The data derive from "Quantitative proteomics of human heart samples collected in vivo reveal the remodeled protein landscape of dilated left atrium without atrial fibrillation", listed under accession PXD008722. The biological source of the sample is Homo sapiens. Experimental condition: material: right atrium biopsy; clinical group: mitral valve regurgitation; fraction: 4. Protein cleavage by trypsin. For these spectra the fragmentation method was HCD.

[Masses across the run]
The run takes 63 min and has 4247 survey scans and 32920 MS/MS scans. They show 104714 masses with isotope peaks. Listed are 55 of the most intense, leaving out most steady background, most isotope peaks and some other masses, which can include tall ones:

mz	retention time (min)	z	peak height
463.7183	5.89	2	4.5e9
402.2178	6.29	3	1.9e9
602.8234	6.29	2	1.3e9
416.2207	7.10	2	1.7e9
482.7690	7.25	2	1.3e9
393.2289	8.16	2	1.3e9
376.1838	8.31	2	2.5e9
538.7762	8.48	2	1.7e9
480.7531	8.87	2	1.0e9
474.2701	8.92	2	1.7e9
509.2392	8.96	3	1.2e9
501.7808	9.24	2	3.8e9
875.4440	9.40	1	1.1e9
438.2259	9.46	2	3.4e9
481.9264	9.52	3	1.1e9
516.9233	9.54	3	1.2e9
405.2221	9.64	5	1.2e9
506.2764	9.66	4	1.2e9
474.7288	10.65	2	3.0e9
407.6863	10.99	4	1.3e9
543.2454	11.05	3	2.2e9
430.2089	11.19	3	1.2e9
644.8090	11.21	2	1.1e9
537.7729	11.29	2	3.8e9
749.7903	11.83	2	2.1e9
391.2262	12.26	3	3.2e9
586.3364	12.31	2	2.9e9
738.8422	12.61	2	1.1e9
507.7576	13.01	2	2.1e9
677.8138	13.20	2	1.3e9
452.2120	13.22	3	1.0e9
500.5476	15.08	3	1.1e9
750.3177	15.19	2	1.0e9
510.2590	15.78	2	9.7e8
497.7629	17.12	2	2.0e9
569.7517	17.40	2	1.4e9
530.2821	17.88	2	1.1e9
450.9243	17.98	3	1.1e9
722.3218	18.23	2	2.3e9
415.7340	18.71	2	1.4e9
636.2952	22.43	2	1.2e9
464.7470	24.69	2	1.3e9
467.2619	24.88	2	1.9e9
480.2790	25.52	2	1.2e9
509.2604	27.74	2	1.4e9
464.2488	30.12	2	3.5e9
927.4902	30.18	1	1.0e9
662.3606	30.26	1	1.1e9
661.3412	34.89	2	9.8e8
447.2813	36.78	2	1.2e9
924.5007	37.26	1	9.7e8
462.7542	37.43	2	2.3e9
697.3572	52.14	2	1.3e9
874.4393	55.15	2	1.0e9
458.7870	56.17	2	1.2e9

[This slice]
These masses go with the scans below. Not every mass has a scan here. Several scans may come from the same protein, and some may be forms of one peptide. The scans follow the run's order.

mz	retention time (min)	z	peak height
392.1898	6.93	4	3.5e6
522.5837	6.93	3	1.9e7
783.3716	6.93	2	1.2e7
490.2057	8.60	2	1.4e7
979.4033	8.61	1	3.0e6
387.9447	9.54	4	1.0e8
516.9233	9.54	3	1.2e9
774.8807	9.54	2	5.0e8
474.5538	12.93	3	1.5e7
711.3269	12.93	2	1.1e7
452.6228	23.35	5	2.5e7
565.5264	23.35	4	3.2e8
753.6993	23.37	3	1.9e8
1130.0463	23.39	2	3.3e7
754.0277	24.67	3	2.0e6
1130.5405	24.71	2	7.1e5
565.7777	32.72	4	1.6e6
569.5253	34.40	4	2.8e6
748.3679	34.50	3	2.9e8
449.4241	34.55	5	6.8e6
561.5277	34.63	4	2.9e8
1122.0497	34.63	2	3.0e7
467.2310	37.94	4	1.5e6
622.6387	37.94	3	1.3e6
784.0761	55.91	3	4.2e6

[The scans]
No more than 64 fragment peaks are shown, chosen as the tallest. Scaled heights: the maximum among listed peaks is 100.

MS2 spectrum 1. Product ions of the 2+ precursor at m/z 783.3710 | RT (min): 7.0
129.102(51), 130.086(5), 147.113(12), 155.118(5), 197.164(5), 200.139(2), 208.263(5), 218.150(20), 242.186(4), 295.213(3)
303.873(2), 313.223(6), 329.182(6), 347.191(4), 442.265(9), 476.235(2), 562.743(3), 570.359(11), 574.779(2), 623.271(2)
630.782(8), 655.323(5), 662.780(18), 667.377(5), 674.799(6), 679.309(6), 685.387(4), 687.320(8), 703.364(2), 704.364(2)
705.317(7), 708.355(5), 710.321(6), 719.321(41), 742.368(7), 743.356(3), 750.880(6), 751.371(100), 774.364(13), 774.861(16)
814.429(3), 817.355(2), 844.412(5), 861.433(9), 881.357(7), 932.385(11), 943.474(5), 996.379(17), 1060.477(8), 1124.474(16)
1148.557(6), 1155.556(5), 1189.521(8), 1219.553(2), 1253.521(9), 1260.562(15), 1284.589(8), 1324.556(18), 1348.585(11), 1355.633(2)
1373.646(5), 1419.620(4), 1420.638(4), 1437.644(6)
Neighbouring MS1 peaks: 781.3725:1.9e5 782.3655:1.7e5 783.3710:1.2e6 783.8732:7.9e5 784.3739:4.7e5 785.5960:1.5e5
Proposed sequence: KLAEKDEEM(+15.99)EQ(+0.98)AK
Match probability: 99%
Source protein: Myosin-6 (MYH6, P13533) (or a close relative)
Annotation: 751.371 (precursor-CH4SO++), 129.102 (y1-H2O), 719.321 (y12++), 218.150 (y2), 662.780 (y11++), 1324.556 (y11), 996.379 (y8), 1124.474 (y9), 774.861 (precursor-NH3++), 1260.562 (y11-CH4SO), 774.364 (precursor-H2O++), 147.113 (y1), 932.385 (y8-CH4SO), 570.359 (b5), 1348.585 (b11), 442.265 (b4), 1253.521 (y10), 1189.521 (y10-CH4SO), 630.782 (y11-CH4SO++), 1060.477 (y9-CH4SO), 1284.589 (b11-CH4SO), 687.320 (y12-CH4SO++), 881.357 (y7), 313.223 (b3), 710.321 (b12++), 329.182 (y3-H2O), 1437.644 (y12), 674.799 (b11++), 130.086 (y1-NH3), 667.377 (b6-H2O), 1373.646 (y12-CH4SO), 943.474 (b8), 1155.556 (b10-CH4SO), 242.186 (b2), 347.191 (y3), 1419.620 (b12), 685.387 (b6), 295.213 (b3-H2O), 814.429 (b7), 562.743 (y9++), 817.355 (y7-CH4SO), 623.271 (y5), 1355.633 (b12-CH4SO), 476.235 (y4), 1219.553 (b10), 200.139 (y2-H2O)

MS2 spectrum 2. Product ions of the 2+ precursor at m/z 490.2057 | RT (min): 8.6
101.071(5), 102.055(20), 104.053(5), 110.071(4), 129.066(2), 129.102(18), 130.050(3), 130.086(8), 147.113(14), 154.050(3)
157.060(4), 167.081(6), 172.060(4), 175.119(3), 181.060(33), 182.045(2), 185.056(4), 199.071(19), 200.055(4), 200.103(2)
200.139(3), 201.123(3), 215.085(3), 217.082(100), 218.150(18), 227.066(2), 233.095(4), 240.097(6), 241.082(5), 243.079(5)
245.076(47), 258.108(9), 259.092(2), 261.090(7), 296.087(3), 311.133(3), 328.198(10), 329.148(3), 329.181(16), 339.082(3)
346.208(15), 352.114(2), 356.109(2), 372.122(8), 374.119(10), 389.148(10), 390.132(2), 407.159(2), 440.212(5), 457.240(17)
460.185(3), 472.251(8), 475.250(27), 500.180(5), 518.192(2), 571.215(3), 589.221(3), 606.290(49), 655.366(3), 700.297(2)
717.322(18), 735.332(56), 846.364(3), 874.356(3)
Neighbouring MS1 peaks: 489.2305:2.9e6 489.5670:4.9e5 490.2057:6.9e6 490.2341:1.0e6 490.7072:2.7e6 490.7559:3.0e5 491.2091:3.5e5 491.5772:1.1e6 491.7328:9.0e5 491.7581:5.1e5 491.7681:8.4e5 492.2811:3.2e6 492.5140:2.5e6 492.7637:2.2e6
Proposed sequence: DEEMEQAK
Match probability: 99%
Source protein: Myosin-6 (MYH6, P13533) (or a close relative)
Annotation: 217.082 (a2), 735.332 (y6), 606.290 (y5), 245.076 (b2), 475.250 (y4), 102.055 (imm(E)), 218.150 (y2), 717.322 (y6-H2O), 129.102 (y1-H2O), 457.240 (y4-H2O), 329.181 (y3-NH3), 346.208 (y3), 147.113 (y1), 328.198 (y3-H2O), 374.119 (b3), 389.148 (int(MEQ)), 258.108 (int(EQ)), 130.086 (y1-NH3), 372.122 (int(EEM-H2O)), 261.090 (int(EM)), 240.097 (int(EQ-H2O)), 104.053 (imm(M)), 241.082 (int(EE-H2O)), 101.071 (imm(Q)), 243.079 (int(EM-H2O)), 233.095 (int(EM-CO)), 201.123 (y2-NH3), 460.185 (int(MEQA)), 311.133 (int(EQA-H2O)), 200.139 (y2-H2O), 846.364 (y7-H2O), 329.148 (int(EQA)), 356.109 (b3-H2O), 227.066 (b2-H2O), 518.192 (int(EMEQ)), 200.103 (int(QA)), 390.132 (int(EEM)), 259.092 (int(EE))

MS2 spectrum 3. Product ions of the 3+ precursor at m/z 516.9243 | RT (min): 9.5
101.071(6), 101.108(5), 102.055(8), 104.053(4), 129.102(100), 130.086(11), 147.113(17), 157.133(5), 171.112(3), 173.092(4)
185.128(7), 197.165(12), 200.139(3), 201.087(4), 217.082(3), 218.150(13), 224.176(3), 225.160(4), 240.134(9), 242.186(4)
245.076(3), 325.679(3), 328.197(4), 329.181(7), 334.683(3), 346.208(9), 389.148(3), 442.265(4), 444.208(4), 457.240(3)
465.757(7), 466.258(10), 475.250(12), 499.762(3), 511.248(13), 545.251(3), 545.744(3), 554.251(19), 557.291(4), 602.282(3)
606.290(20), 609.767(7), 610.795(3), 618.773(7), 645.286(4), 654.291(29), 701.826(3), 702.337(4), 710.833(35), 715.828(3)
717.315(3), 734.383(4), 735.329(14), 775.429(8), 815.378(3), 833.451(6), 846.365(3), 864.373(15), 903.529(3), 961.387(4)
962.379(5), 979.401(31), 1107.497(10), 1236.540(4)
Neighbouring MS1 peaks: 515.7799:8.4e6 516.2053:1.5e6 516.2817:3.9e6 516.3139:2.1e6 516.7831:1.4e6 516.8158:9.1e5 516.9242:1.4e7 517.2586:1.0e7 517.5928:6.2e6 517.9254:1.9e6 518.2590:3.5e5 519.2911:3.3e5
Relative to scan 2, this peptide measures about 569.35 Da heavier. The peaks in common include that scan's y1, y2, y3, y4, y5 and y6.
Proposed sequence: KLAEKDEEMEQAK
Match probability: 99%
Source protein: Myosin-6 (MYH6, P13533) (or a close relative)
Annotation: 129.102 (y1-H2O), 710.833 (y12++), 979.401 (y8), 654.291 (y11++), 606.290 (y5), 554.251 (y9++), 147.113 (y1), 864.373 (y7), 735.329 (y6), 511.248 (precursor-NH3+++), 218.150 (y2), 475.250 (y4), 130.086 (y1-NH3), 1107.497 (y9), 346.208 (y3), 102.055 (imm(E)), 185.128 (int(LA)), 329.181 (y3-NH3), 609.767 (y10-H2O++), 618.773 (y10++), 101.071 (imm(Q)), 101.108 (a1), 157.133 (int(LA-CO)), 962.379 (y8-NH3), 1236.540 (y10), 225.160 (b2-NH3), 444.208 (int(AEKD)), 961.387 (y8-H2O), 442.265 (b4), 173.092 (int(AE-CO)), 201.087 (int(AE)), 104.053 (imm(M)), 645.286 (y11-H2O++), 328.197 (y3-H2O), 242.186 (b2), 457.240 (y4-H2O), 717.315 (y6-H2O), 846.365 (y7-H2O), 701.826 (b12++), 545.744 (y9-NH3++), 389.148 (int(MEQ)), 334.683 (b6-NH3++), 200.139 (y2-H2O), 602.282 (b10++), 224.176 (b2-H2O), 245.076 (int(DE)), 545.251 (y9-H2O++), 217.082 (int(DE-CO))

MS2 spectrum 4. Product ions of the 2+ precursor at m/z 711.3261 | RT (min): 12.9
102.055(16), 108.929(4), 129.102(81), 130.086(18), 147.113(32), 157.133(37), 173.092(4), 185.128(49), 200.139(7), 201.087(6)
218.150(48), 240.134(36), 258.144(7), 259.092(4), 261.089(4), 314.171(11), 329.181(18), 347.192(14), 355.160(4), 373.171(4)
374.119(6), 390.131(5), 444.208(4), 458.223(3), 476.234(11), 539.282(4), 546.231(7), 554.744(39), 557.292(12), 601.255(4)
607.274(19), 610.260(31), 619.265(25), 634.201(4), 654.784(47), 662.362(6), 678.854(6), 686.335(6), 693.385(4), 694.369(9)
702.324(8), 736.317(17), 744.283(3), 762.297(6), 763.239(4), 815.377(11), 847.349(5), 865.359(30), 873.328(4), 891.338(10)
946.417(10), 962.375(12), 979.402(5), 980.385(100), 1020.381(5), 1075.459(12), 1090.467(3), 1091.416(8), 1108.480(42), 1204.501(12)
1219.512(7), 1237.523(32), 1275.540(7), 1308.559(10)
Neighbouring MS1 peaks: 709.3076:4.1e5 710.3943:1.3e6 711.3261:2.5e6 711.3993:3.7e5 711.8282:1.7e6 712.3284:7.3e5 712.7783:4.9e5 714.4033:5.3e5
Compared with scan 3, this peptide measures about 127.11 Da lighter. Shared peaks include scan 3's y1 and y2. Moved by the same mass: scan 3's y9 to 980.385 (y8 here).
Proposed sequence: LAEKDEEMEQ(+0.98)AK
Match probability: 99%
Source protein: Myosin-6 (MYH6, P13533) (or a close relative)
Annotation: 980.385 (y8), 129.102 (y1-H2O), 185.128 (b2), 218.150 (y2), 654.784 (y11++), 1108.480 (y9), 554.744 (y9++), 157.133 (a2), 240.134 (int(EK-H2O)), 147.113 (y1), 1237.523 (y10), 610.260 (y10-H2O++), 865.359 (y7), 619.265 (y10++), 607.274 (y5), 130.086 (y1-NH3), 329.181 (y3-H2O), 736.317 (y6), 102.055 (imm(E)), 347.192 (y3), 962.375 (y8-H2O), 1075.459 (b9), 557.292 (b5), 1204.501 (b10), 815.377 (b7), 314.171 (b3), 476.234 (y4), 946.417 (b8), 1308.559 (y11), 702.324 (precursor-H2O++), 258.144 (int(EK)), 200.139 (y2-H2O), 1219.512 (y10-H2O), 546.231 (y9-NH3++), 1275.540 (b11), 201.087 (int(AE)), 374.119 (int(DEE)), 686.335 (b6), 847.349 (y7-H2O), 390.131 (int(EEM)), 355.160 (int(EKD-H2O)), 373.171 (int(EKD)), 539.282 (b5-H2O), 259.092 (int(EE)), 261.089 (int(EM)), 444.208 (int(AEKD)), 173.092 (int(AE-CO)), 1090.467 (y9-H2O), 458.223 (y4-H2O)

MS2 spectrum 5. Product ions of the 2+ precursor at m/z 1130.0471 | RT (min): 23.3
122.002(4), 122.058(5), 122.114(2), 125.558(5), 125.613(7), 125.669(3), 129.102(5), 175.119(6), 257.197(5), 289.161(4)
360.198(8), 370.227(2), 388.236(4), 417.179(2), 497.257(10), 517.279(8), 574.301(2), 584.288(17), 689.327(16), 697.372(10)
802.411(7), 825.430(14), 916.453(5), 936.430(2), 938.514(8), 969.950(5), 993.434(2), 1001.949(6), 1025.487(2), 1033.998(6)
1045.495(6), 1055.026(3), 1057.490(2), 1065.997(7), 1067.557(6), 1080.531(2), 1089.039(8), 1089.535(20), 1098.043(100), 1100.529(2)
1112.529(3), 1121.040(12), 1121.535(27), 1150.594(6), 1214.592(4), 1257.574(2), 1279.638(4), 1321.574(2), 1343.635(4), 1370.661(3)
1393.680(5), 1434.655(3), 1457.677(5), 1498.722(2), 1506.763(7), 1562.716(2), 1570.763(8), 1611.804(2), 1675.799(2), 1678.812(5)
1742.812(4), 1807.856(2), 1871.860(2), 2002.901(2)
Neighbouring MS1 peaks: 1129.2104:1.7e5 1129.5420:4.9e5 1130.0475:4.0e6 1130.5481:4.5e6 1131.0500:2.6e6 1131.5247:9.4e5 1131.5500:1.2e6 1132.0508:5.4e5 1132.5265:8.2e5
Proposed sequence: KKMEGDLNEM(+15.99)EIQLSHANR
Match probability: 99%
Source protein: Myosin-6 (MYH6, P13533) (or a close relative)
Annotation: 1098.043 (precursor-CH4SO++), 1121.535 (precursor-NH3++), 584.288 (y5), 689.327 (b6), 825.430 (y7), 1121.040 (precursor-H2O++), 497.257 (y4), 697.372 (y6), 517.279 (b4), 938.514 (y8), 360.198 (y3), 1570.763 (y13), 802.411 (b7), 1506.763 (y13-CH4SO), 1065.997 (y18++), 1150.594 (y10-CH4SO), 1001.949 (y17++), 175.119 (y1), 1045.495 (b9), 1033.998 (y18-CH4SO++), 1067.557 (y9), 1457.677 (y12), 969.950 (y17-CH4SO++), 1393.680 (y12-CH4SO), 916.453 (b8), 257.197 (b2), 1678.812 (y15-CH4SO), 1214.592 (y10), 289.161 (y2), 1742.812 (y15), 388.236 (b3), 1343.635 (y11), 1279.638 (y11-CH4SO), 1434.655 (b12), 1370.661 (b12-CH4SO), 574.301 (b5), 1675.799 (b14), 1321.574 (b11), 1611.804 (b14-CH4SO), 370.227 (b3-H2O), 1871.860 (y16), 1257.574 (b11-CH4SO), 1807.856 (y16-CH4SO), 1562.716 (b13), 1057.490 (y18-NH3++), 936.430 (y16++), 1498.722 (b13-CH4SO), 993.434 (y17-NH3++), 2002.901 (y17)

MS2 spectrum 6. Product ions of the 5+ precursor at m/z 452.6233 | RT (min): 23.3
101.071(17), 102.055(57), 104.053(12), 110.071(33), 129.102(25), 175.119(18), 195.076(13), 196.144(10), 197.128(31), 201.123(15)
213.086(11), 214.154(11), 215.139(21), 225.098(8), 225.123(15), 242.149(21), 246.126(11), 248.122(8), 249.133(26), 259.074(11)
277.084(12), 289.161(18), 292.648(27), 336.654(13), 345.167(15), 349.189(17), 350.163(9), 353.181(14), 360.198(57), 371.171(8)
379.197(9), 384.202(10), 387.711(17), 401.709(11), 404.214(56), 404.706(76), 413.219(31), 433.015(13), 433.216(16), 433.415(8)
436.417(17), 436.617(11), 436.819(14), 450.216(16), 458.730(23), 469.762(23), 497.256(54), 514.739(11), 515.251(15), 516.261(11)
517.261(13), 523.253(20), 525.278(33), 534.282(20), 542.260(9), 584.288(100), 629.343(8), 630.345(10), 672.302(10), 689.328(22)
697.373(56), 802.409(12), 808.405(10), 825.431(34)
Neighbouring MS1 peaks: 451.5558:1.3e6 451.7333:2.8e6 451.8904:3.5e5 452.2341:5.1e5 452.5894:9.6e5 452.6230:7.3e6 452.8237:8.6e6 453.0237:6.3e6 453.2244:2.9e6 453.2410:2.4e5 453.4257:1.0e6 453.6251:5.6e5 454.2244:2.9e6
The same neutral mass as scan 5, at another charge and at about the same time. The peaks in common include scan 5's b7, y1, y2, y3, y4, y5, y6 and y7.
Proposed sequence: KKMEGDLNEM(+15.99)EIQLSHANR
Match probability: 99%
Source protein: Myosin-6 (MYH6, P13533) (or a close relative)
Annotation: 584.288 (y5), 404.706 (y7-NH3++), 102.055 (imm(E)), 360.198 (y3), 697.373 (y6), 404.214 (y7-H2O++), 497.256 (y4), 825.431 (y7), 525.278 (y9-H2O++), 110.071 (imm(H)), 413.219 (y7++), 292.648 (y5++), 249.133 (y4++), 129.102 (b2++), 458.730 (b8++), 469.762 (y8++), 689.328 (b6), 242.149 (int(IQ)), 534.282 (y9++), 523.253 (b9++), 175.119 (y1), 289.161 (y2), 101.071 (imm(Q)), 349.189 (y6++), 450.216 (b8-NH3++), 201.123 (int(LS)), 345.167 (b6++), 336.654 (b6-NH3++), 802.409 (b7), 277.084 (int(EM(+15.99))), 104.053 (imm(M)), 214.154 (int(IQ-CO)), 401.709 (b7++), 259.074 (int(EM(+15.99)-H2O)), 514.739 (b9-NH3++), 672.302 (b6-NH3), 808.405 (y7-NH3), 225.098 (int(SH))

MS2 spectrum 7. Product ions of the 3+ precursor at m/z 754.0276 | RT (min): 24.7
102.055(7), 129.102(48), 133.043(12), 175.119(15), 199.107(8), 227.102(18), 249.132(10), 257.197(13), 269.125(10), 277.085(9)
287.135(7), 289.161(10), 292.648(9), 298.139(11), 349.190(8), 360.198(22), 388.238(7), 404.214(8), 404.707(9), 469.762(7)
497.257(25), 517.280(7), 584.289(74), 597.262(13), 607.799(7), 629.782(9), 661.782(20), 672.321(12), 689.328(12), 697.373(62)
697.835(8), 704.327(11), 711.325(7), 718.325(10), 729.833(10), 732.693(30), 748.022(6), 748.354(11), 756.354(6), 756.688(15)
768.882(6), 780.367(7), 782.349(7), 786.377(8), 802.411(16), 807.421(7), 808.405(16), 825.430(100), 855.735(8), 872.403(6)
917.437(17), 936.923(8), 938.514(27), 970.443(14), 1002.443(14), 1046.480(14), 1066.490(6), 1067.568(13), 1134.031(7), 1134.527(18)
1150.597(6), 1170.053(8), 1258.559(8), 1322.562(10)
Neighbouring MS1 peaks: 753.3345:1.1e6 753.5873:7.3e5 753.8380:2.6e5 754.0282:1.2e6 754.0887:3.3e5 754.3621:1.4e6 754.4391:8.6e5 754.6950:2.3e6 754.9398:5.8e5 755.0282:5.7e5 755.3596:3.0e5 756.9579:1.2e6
Compared with scan 6, the neutral mass is about 0.98 Da heavier. Recurring here: scan 6's y4, y4++, y5, y5++, y6, y6++, y7 and y8++.
Proposed sequence: KKMEGDLN(+0.98)EM(+15.99)EIQLSHANR
Match probability: 99%
Source protein: Myosin-6 (MYH6, P13533) (or a close relative)
Annotation: 825.430 (y7), 584.289 (y5), 697.373 (y6), 129.102 (b2++), 732.693 (precursor-CH4SO+++), 938.514 (y8), 497.257 (y4), 360.198 (y3), 661.782 (b11++), 917.437 (b8), 802.411 (b7), 808.405 (y7-NH3), 175.119 (y1), 1046.480 (b9), 1002.443 (y17++), 970.443 (y17-CH4SO++), 1067.568 (y9), 257.197 (b2), 597.262 (b10++), 689.328 (b6), 672.321 (y11++), 748.354 (precursor-NH3+++), 1322.562 (b11), 729.833 (y12++), 718.325 (b12++), 289.161 (y2), 249.132 (y4++), 404.707 (y7-NH3++), 277.085 (int(EM(+15.99))), 292.648 (y5++), 786.377 (y13++), 349.190 (y6++), 404.214 (y7-H2O++), 1258.559 (b11-CH4SO), 936.923 (y16++), 697.835 (y12-CH4SO++), 469.762 (y8++), 782.349 (b13++), 517.280 (b4), 607.799 (y10++), 711.325 (y18+++), 807.421 (y7-H2O), 388.238 (b3), 102.055 (imm(E)), 748.022 (precursor-H2O+++), 1066.490 (y18++), 872.403 (y15++), 1150.597 (y10-CH4SO)

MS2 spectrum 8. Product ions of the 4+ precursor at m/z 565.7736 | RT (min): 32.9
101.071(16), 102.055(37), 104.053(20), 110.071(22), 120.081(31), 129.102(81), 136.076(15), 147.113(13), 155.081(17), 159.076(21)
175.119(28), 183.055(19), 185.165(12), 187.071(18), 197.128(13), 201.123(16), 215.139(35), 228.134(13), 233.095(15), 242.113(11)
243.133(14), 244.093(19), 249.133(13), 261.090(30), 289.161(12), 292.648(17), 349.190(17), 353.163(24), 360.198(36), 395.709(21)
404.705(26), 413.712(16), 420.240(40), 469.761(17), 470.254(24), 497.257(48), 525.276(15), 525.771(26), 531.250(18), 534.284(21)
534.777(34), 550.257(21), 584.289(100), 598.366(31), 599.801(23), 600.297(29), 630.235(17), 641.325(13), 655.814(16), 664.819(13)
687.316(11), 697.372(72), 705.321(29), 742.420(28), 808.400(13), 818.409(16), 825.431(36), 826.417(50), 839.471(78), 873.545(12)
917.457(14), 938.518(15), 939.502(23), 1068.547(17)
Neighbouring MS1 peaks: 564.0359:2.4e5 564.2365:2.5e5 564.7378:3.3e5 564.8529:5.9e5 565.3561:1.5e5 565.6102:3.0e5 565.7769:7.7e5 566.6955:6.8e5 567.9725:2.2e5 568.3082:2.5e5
Same neutral mass as scan 7, at another charge, but 8 min later. A modification may sit on another residue here, which would move the fragments between the two sites. The peaks in common include scan 7's y2, y3, y4, y4++, y5, y5++, y6 and y6++.
Proposed sequence: KKM(+15.99)EGDLNEMEIQ(+0.98)LSHANR
Match probability: 98%
Source protein: Myosin-6 (MYH6, P13533) (or a close relative)
Annotation: 584.289 (y5), 129.102 (b2++), 697.372 (y6), 826.417 (y7), 497.257 (y4), 102.055 (imm(E)), 360.198 (y3), 215.139 (int(EI-CO)), 534.777 (y9++), 261.090 (int(EM)), 705.321 (b6), 600.297 (y10++), 175.119 (y1), 525.771 (y9-H2O++), 404.705 (y7-H2O++), 353.163 (b6++), 470.254 (y8++), 939.502 (y8), 110.071 (imm(H)), 159.076 (int(EG-CO)), 104.053 (imm(M)), 244.093 (int(NE)), 531.250 (b9++), 187.071 (int(EG)), 349.190 (y6++), 292.648 (y5++), 1068.547 (y9), 655.814 (y11-H2O++), 818.409 (b7), 201.123 (int(LS)), 413.712 (y7++), 233.095 (int(EM-CO)), 243.133 (int(EI)), 641.325 (b6-CH4SO), 228.134 (int(LN)), 249.133 (y4++), 664.819 (y11++), 808.400 (y7-H2O), 289.161 (y2), 687.316 (b6-H2O)

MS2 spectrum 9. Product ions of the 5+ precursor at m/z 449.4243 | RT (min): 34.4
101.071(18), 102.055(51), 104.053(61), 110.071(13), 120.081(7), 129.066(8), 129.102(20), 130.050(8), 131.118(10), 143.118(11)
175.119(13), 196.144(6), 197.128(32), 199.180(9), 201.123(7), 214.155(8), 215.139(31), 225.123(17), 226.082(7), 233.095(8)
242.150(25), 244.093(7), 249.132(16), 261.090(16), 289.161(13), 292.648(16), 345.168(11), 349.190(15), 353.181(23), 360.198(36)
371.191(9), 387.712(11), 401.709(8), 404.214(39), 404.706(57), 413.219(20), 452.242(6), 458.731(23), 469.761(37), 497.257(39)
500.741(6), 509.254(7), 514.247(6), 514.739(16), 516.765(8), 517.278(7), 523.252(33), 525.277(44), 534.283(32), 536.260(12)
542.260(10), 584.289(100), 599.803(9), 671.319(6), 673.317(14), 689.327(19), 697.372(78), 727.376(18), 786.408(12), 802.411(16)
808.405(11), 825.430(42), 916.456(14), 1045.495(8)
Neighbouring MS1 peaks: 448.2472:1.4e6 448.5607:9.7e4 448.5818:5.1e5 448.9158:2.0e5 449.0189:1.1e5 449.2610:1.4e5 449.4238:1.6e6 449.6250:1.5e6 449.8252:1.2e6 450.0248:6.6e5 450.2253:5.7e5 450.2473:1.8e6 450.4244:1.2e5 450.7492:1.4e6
Compared with scan 5, this peptide measures about 15.99 Da lighter. Shared peaks include that scan's b9, y1, y2, y3, y4, y5, y6 and y7.
Proposed sequence: KKMEGDLNEMEIQLSHANR
Match probability: 99%
Source protein: Myosin-6 (MYH6, P13533) (or a close relative)
Annotation: 584.289 (y5), 697.372 (y6), 104.053 (imm(M)), 404.706 (y7-NH3++), 102.055 (imm(E)), 525.277 (y9-H2O++), 825.430 (y7), 497.257 (y4), 404.214 (y7-H2O++), 469.761 (y8++), 360.198 (y3), 523.252 (b9++), 534.283 (y9++), 242.150 (int(IQ)), 458.731 (b8++), 353.181 (int(EIQ-H2O)), 413.219 (y7++), 129.102 (b2++), 689.327 (b6), 101.071 (imm(Q)), 249.132 (y4++), 292.648 (y5++), 261.090 (int(ME)), 802.411 (b7), 514.739 (b9-NH3++), 349.190 (y6++), 916.456 (b8), 175.119 (y1), 110.071 (imm(H)), 289.161 (y2), 808.405 (y7-NH3), 345.168 (b6++), 371.191 (int(EIQ)), 599.803 (y10++), 233.095 (int(ME-CO)), 401.709 (b7++), 214.155 (int(IQ-CO)), 1045.495 (b9), 517.278 (b4), 201.123 (int(LS)), 244.093 (int(NE)), 226.082 (int(NE-H2O)), 671.319 (b6-H2O), 514.247 (b9-H2O++)

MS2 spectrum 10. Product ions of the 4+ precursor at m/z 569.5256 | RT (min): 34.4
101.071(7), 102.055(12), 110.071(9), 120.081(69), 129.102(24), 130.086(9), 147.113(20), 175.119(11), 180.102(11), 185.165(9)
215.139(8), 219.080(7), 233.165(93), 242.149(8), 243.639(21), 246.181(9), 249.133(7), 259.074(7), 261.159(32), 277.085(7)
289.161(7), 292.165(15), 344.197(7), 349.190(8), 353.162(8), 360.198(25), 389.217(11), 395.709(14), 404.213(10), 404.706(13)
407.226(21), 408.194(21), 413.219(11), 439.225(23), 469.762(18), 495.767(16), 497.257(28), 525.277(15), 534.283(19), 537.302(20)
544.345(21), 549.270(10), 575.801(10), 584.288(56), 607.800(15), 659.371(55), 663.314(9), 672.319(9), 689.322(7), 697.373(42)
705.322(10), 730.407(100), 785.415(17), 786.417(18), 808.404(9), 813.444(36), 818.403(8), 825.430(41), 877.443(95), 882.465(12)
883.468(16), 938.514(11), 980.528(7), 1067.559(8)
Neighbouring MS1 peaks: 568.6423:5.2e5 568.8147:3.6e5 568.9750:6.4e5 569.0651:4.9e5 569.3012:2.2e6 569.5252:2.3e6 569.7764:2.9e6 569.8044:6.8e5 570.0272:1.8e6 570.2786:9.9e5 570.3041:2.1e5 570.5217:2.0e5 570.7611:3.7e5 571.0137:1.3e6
Relative to scan 6, the neutral mass is about 15.99 Da heavier. Recurring here: that scan's y4++, y5, y6, y6++, y7, y7++, y8++ and y9++. Moved by the same mass, divided by the ion's charge: scan 6's b6 to 705.322, b6++ to 353.162, b7 to 818.403.
Proposed sequence: KKM(+15.99)EGDLNEM(+15.99)EIQLSHANR
Match probability: 99%
Source protein: Myosin-6 (MYH6, P13533) (or a close relative)
Annotation: 584.288 (y5), 697.373 (y6), 825.430 (y7), 497.257 (y4), 360.198 (y3), 129.102 (b2++), 534.283 (y9++), 469.762 (y8++), 525.277 (y9-H2O++), 607.800 (y10++), 404.706 (y7-NH3++), 102.055 (imm(E)), 938.514 (y8), 175.119 (y1), 413.219 (y7++), 404.213 (y7-H2O++), 705.322 (b6), 575.801 (y10-CH4SO++), 110.071 (imm(H)), 808.404 (y7-NH3), 663.314 (y11-H2O++), 672.319 (y11++), 353.162 (b6++), 1067.559 (y9), 349.190 (y6++), 818.403 (b7), 289.161 (y2), 101.071 (imm(Q)), 249.133 (y4++)

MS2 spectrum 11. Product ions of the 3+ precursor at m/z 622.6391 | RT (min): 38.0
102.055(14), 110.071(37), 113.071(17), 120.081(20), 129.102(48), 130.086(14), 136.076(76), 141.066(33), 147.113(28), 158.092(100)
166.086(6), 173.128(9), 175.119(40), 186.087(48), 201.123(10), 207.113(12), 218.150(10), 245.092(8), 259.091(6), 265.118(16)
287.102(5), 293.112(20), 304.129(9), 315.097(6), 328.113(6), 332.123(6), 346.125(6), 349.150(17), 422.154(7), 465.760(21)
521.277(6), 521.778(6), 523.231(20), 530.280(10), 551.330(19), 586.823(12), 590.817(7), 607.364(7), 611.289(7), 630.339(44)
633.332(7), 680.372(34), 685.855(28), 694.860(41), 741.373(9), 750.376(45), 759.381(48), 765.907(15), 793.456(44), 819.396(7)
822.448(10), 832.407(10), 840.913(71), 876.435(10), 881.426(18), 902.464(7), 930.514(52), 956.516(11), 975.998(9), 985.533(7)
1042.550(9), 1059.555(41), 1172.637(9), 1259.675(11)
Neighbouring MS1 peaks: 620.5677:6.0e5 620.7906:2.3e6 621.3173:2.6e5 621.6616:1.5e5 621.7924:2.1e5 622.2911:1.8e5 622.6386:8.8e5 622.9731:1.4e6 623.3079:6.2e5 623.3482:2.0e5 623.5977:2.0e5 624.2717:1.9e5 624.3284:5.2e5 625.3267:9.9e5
Proposed sequence: NAYEESLEHLETFKR
Match probability: 99%
Source protein: Myosin-6 (MYH6, P13533) (or a close relative)
Annotation: 158.092 (a2), 136.076 (imm(Y)), 840.913 (y13++), 930.514 (y7), 759.381 (y12++), 186.087 (b2), 750.376 (y12-H2O++), 793.456 (y6), 630.339 (y10++), 1059.555 (y8), 694.860 (y11++), 175.119 (y1), 110.071 (imm(H)), 680.372 (y5), 685.855 (y11-H2O++), 465.760 (y7++), 120.081 (imm(F)), 293.112 (int(YE)), 551.330 (y4), 349.150 (b3), 265.118 (int(YE-CO)), 102.055 (imm(E)), 586.823 (y9++), 1259.675 (y10), 832.407 (y13-NH3++), 201.123 (int(SL)), 530.280 (y8++), 876.435 (y14++), 173.128 (int(SL-CO)), 1172.637 (y9), 422.154 (int(YEE)), 332.123 (b3-NH3), 521.778 (y8-H2O++ isotope), 328.113 (int(EES-H2O)), 521.277 (y8-H2O++), 346.125 (int(EES)), 259.091 (int(EE))

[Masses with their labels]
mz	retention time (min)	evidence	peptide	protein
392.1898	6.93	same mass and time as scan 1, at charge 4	KLAEKDEEM(+15.99)EQ(+0.98)AK	MYH6 (or a close relative)
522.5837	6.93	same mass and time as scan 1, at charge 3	KLAEKDEEM(+15.99)EQ(+0.98)AK	MYH6 (or a close relative)
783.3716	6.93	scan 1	KLAEKDEEM(+15.99)EQ(+0.98)AK	MYH6 (or a close relative)
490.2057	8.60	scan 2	DEEMEQAK	MYH6 (or a close relative)
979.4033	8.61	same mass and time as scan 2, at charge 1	DEEMEQAK	MYH6 (or a close relative)
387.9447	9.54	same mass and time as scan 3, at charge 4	KLAEKDEEMEQAK	MYH6 (or a close relative)
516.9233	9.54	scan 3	KLAEKDEEMEQAK	MYH6 (or a close relative)
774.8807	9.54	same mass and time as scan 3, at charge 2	KLAEKDEEMEQAK	MYH6 (or a close relative)
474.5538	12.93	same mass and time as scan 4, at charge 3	LAEKDEEMEQ(+0.98)AK	MYH6 (or a close relative)
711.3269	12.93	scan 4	LAEKDEEMEQ(+0.98)AK	MYH6 (or a close relative)
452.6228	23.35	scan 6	KKMEGDLNEM(+15.99)EIQLSHANR	MYH6 (or a close relative)
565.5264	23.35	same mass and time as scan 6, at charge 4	KKMEGDLNEM(+15.99)EIQLSHANR	MYH6 (or a close relative)
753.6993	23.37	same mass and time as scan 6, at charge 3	KKMEGDLNEM(+15.99)EIQLSHANR	MYH6 (or a close relative)
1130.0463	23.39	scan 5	KKMEGDLNEM(+15.99)EIQLSHANR	MYH6 (or a close relative)
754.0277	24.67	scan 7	KKMEGDLN(+0.98)EM(+15.99)EIQLSHANR	MYH6 (or a close relative)
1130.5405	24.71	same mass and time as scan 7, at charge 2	KKMEGDLN(+0.98)EM(+15.99)EIQLSHANR	MYH6 (or a close relative)
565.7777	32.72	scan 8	KKM(+15.99)EGDLNEMEIQ(+0.98)LSHANR	MYH6 (or a close relative)
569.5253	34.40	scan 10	KKM(+15.99)EGDLNEM(+15.99)EIQLSHANR	MYH6 (or a close relative)
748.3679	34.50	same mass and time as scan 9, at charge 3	KKMEGDLNEMEIQLSHANR	MYH6 (or a close relative)
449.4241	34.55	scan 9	KKMEGDLNEMEIQLSHANR	MYH6 (or a close relative)
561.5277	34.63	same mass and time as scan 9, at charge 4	KKMEGDLNEMEIQLSHANR	MYH6 (or a close relative)
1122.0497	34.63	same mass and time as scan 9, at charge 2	KKMEGDLNEMEIQLSHANR	MYH6 (or a close relative)
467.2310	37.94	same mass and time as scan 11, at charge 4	NAYEESLEHLETFKR	MYH6 (or a close relative)
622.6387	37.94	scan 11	NAYEESLEHLETFKR	MYH6 (or a close relative)
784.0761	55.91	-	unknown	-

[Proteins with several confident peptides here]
- Scans 1, 2, 3, 4, 5, 6, 7, 8, 9, 10 and 11: 5 peptides of Myosin-6 (MYH6, P13533). These scans cover residues 1488-1502, 1577-1589 and 1618-1636 of its 1939 residues. Each could also come from a close relative.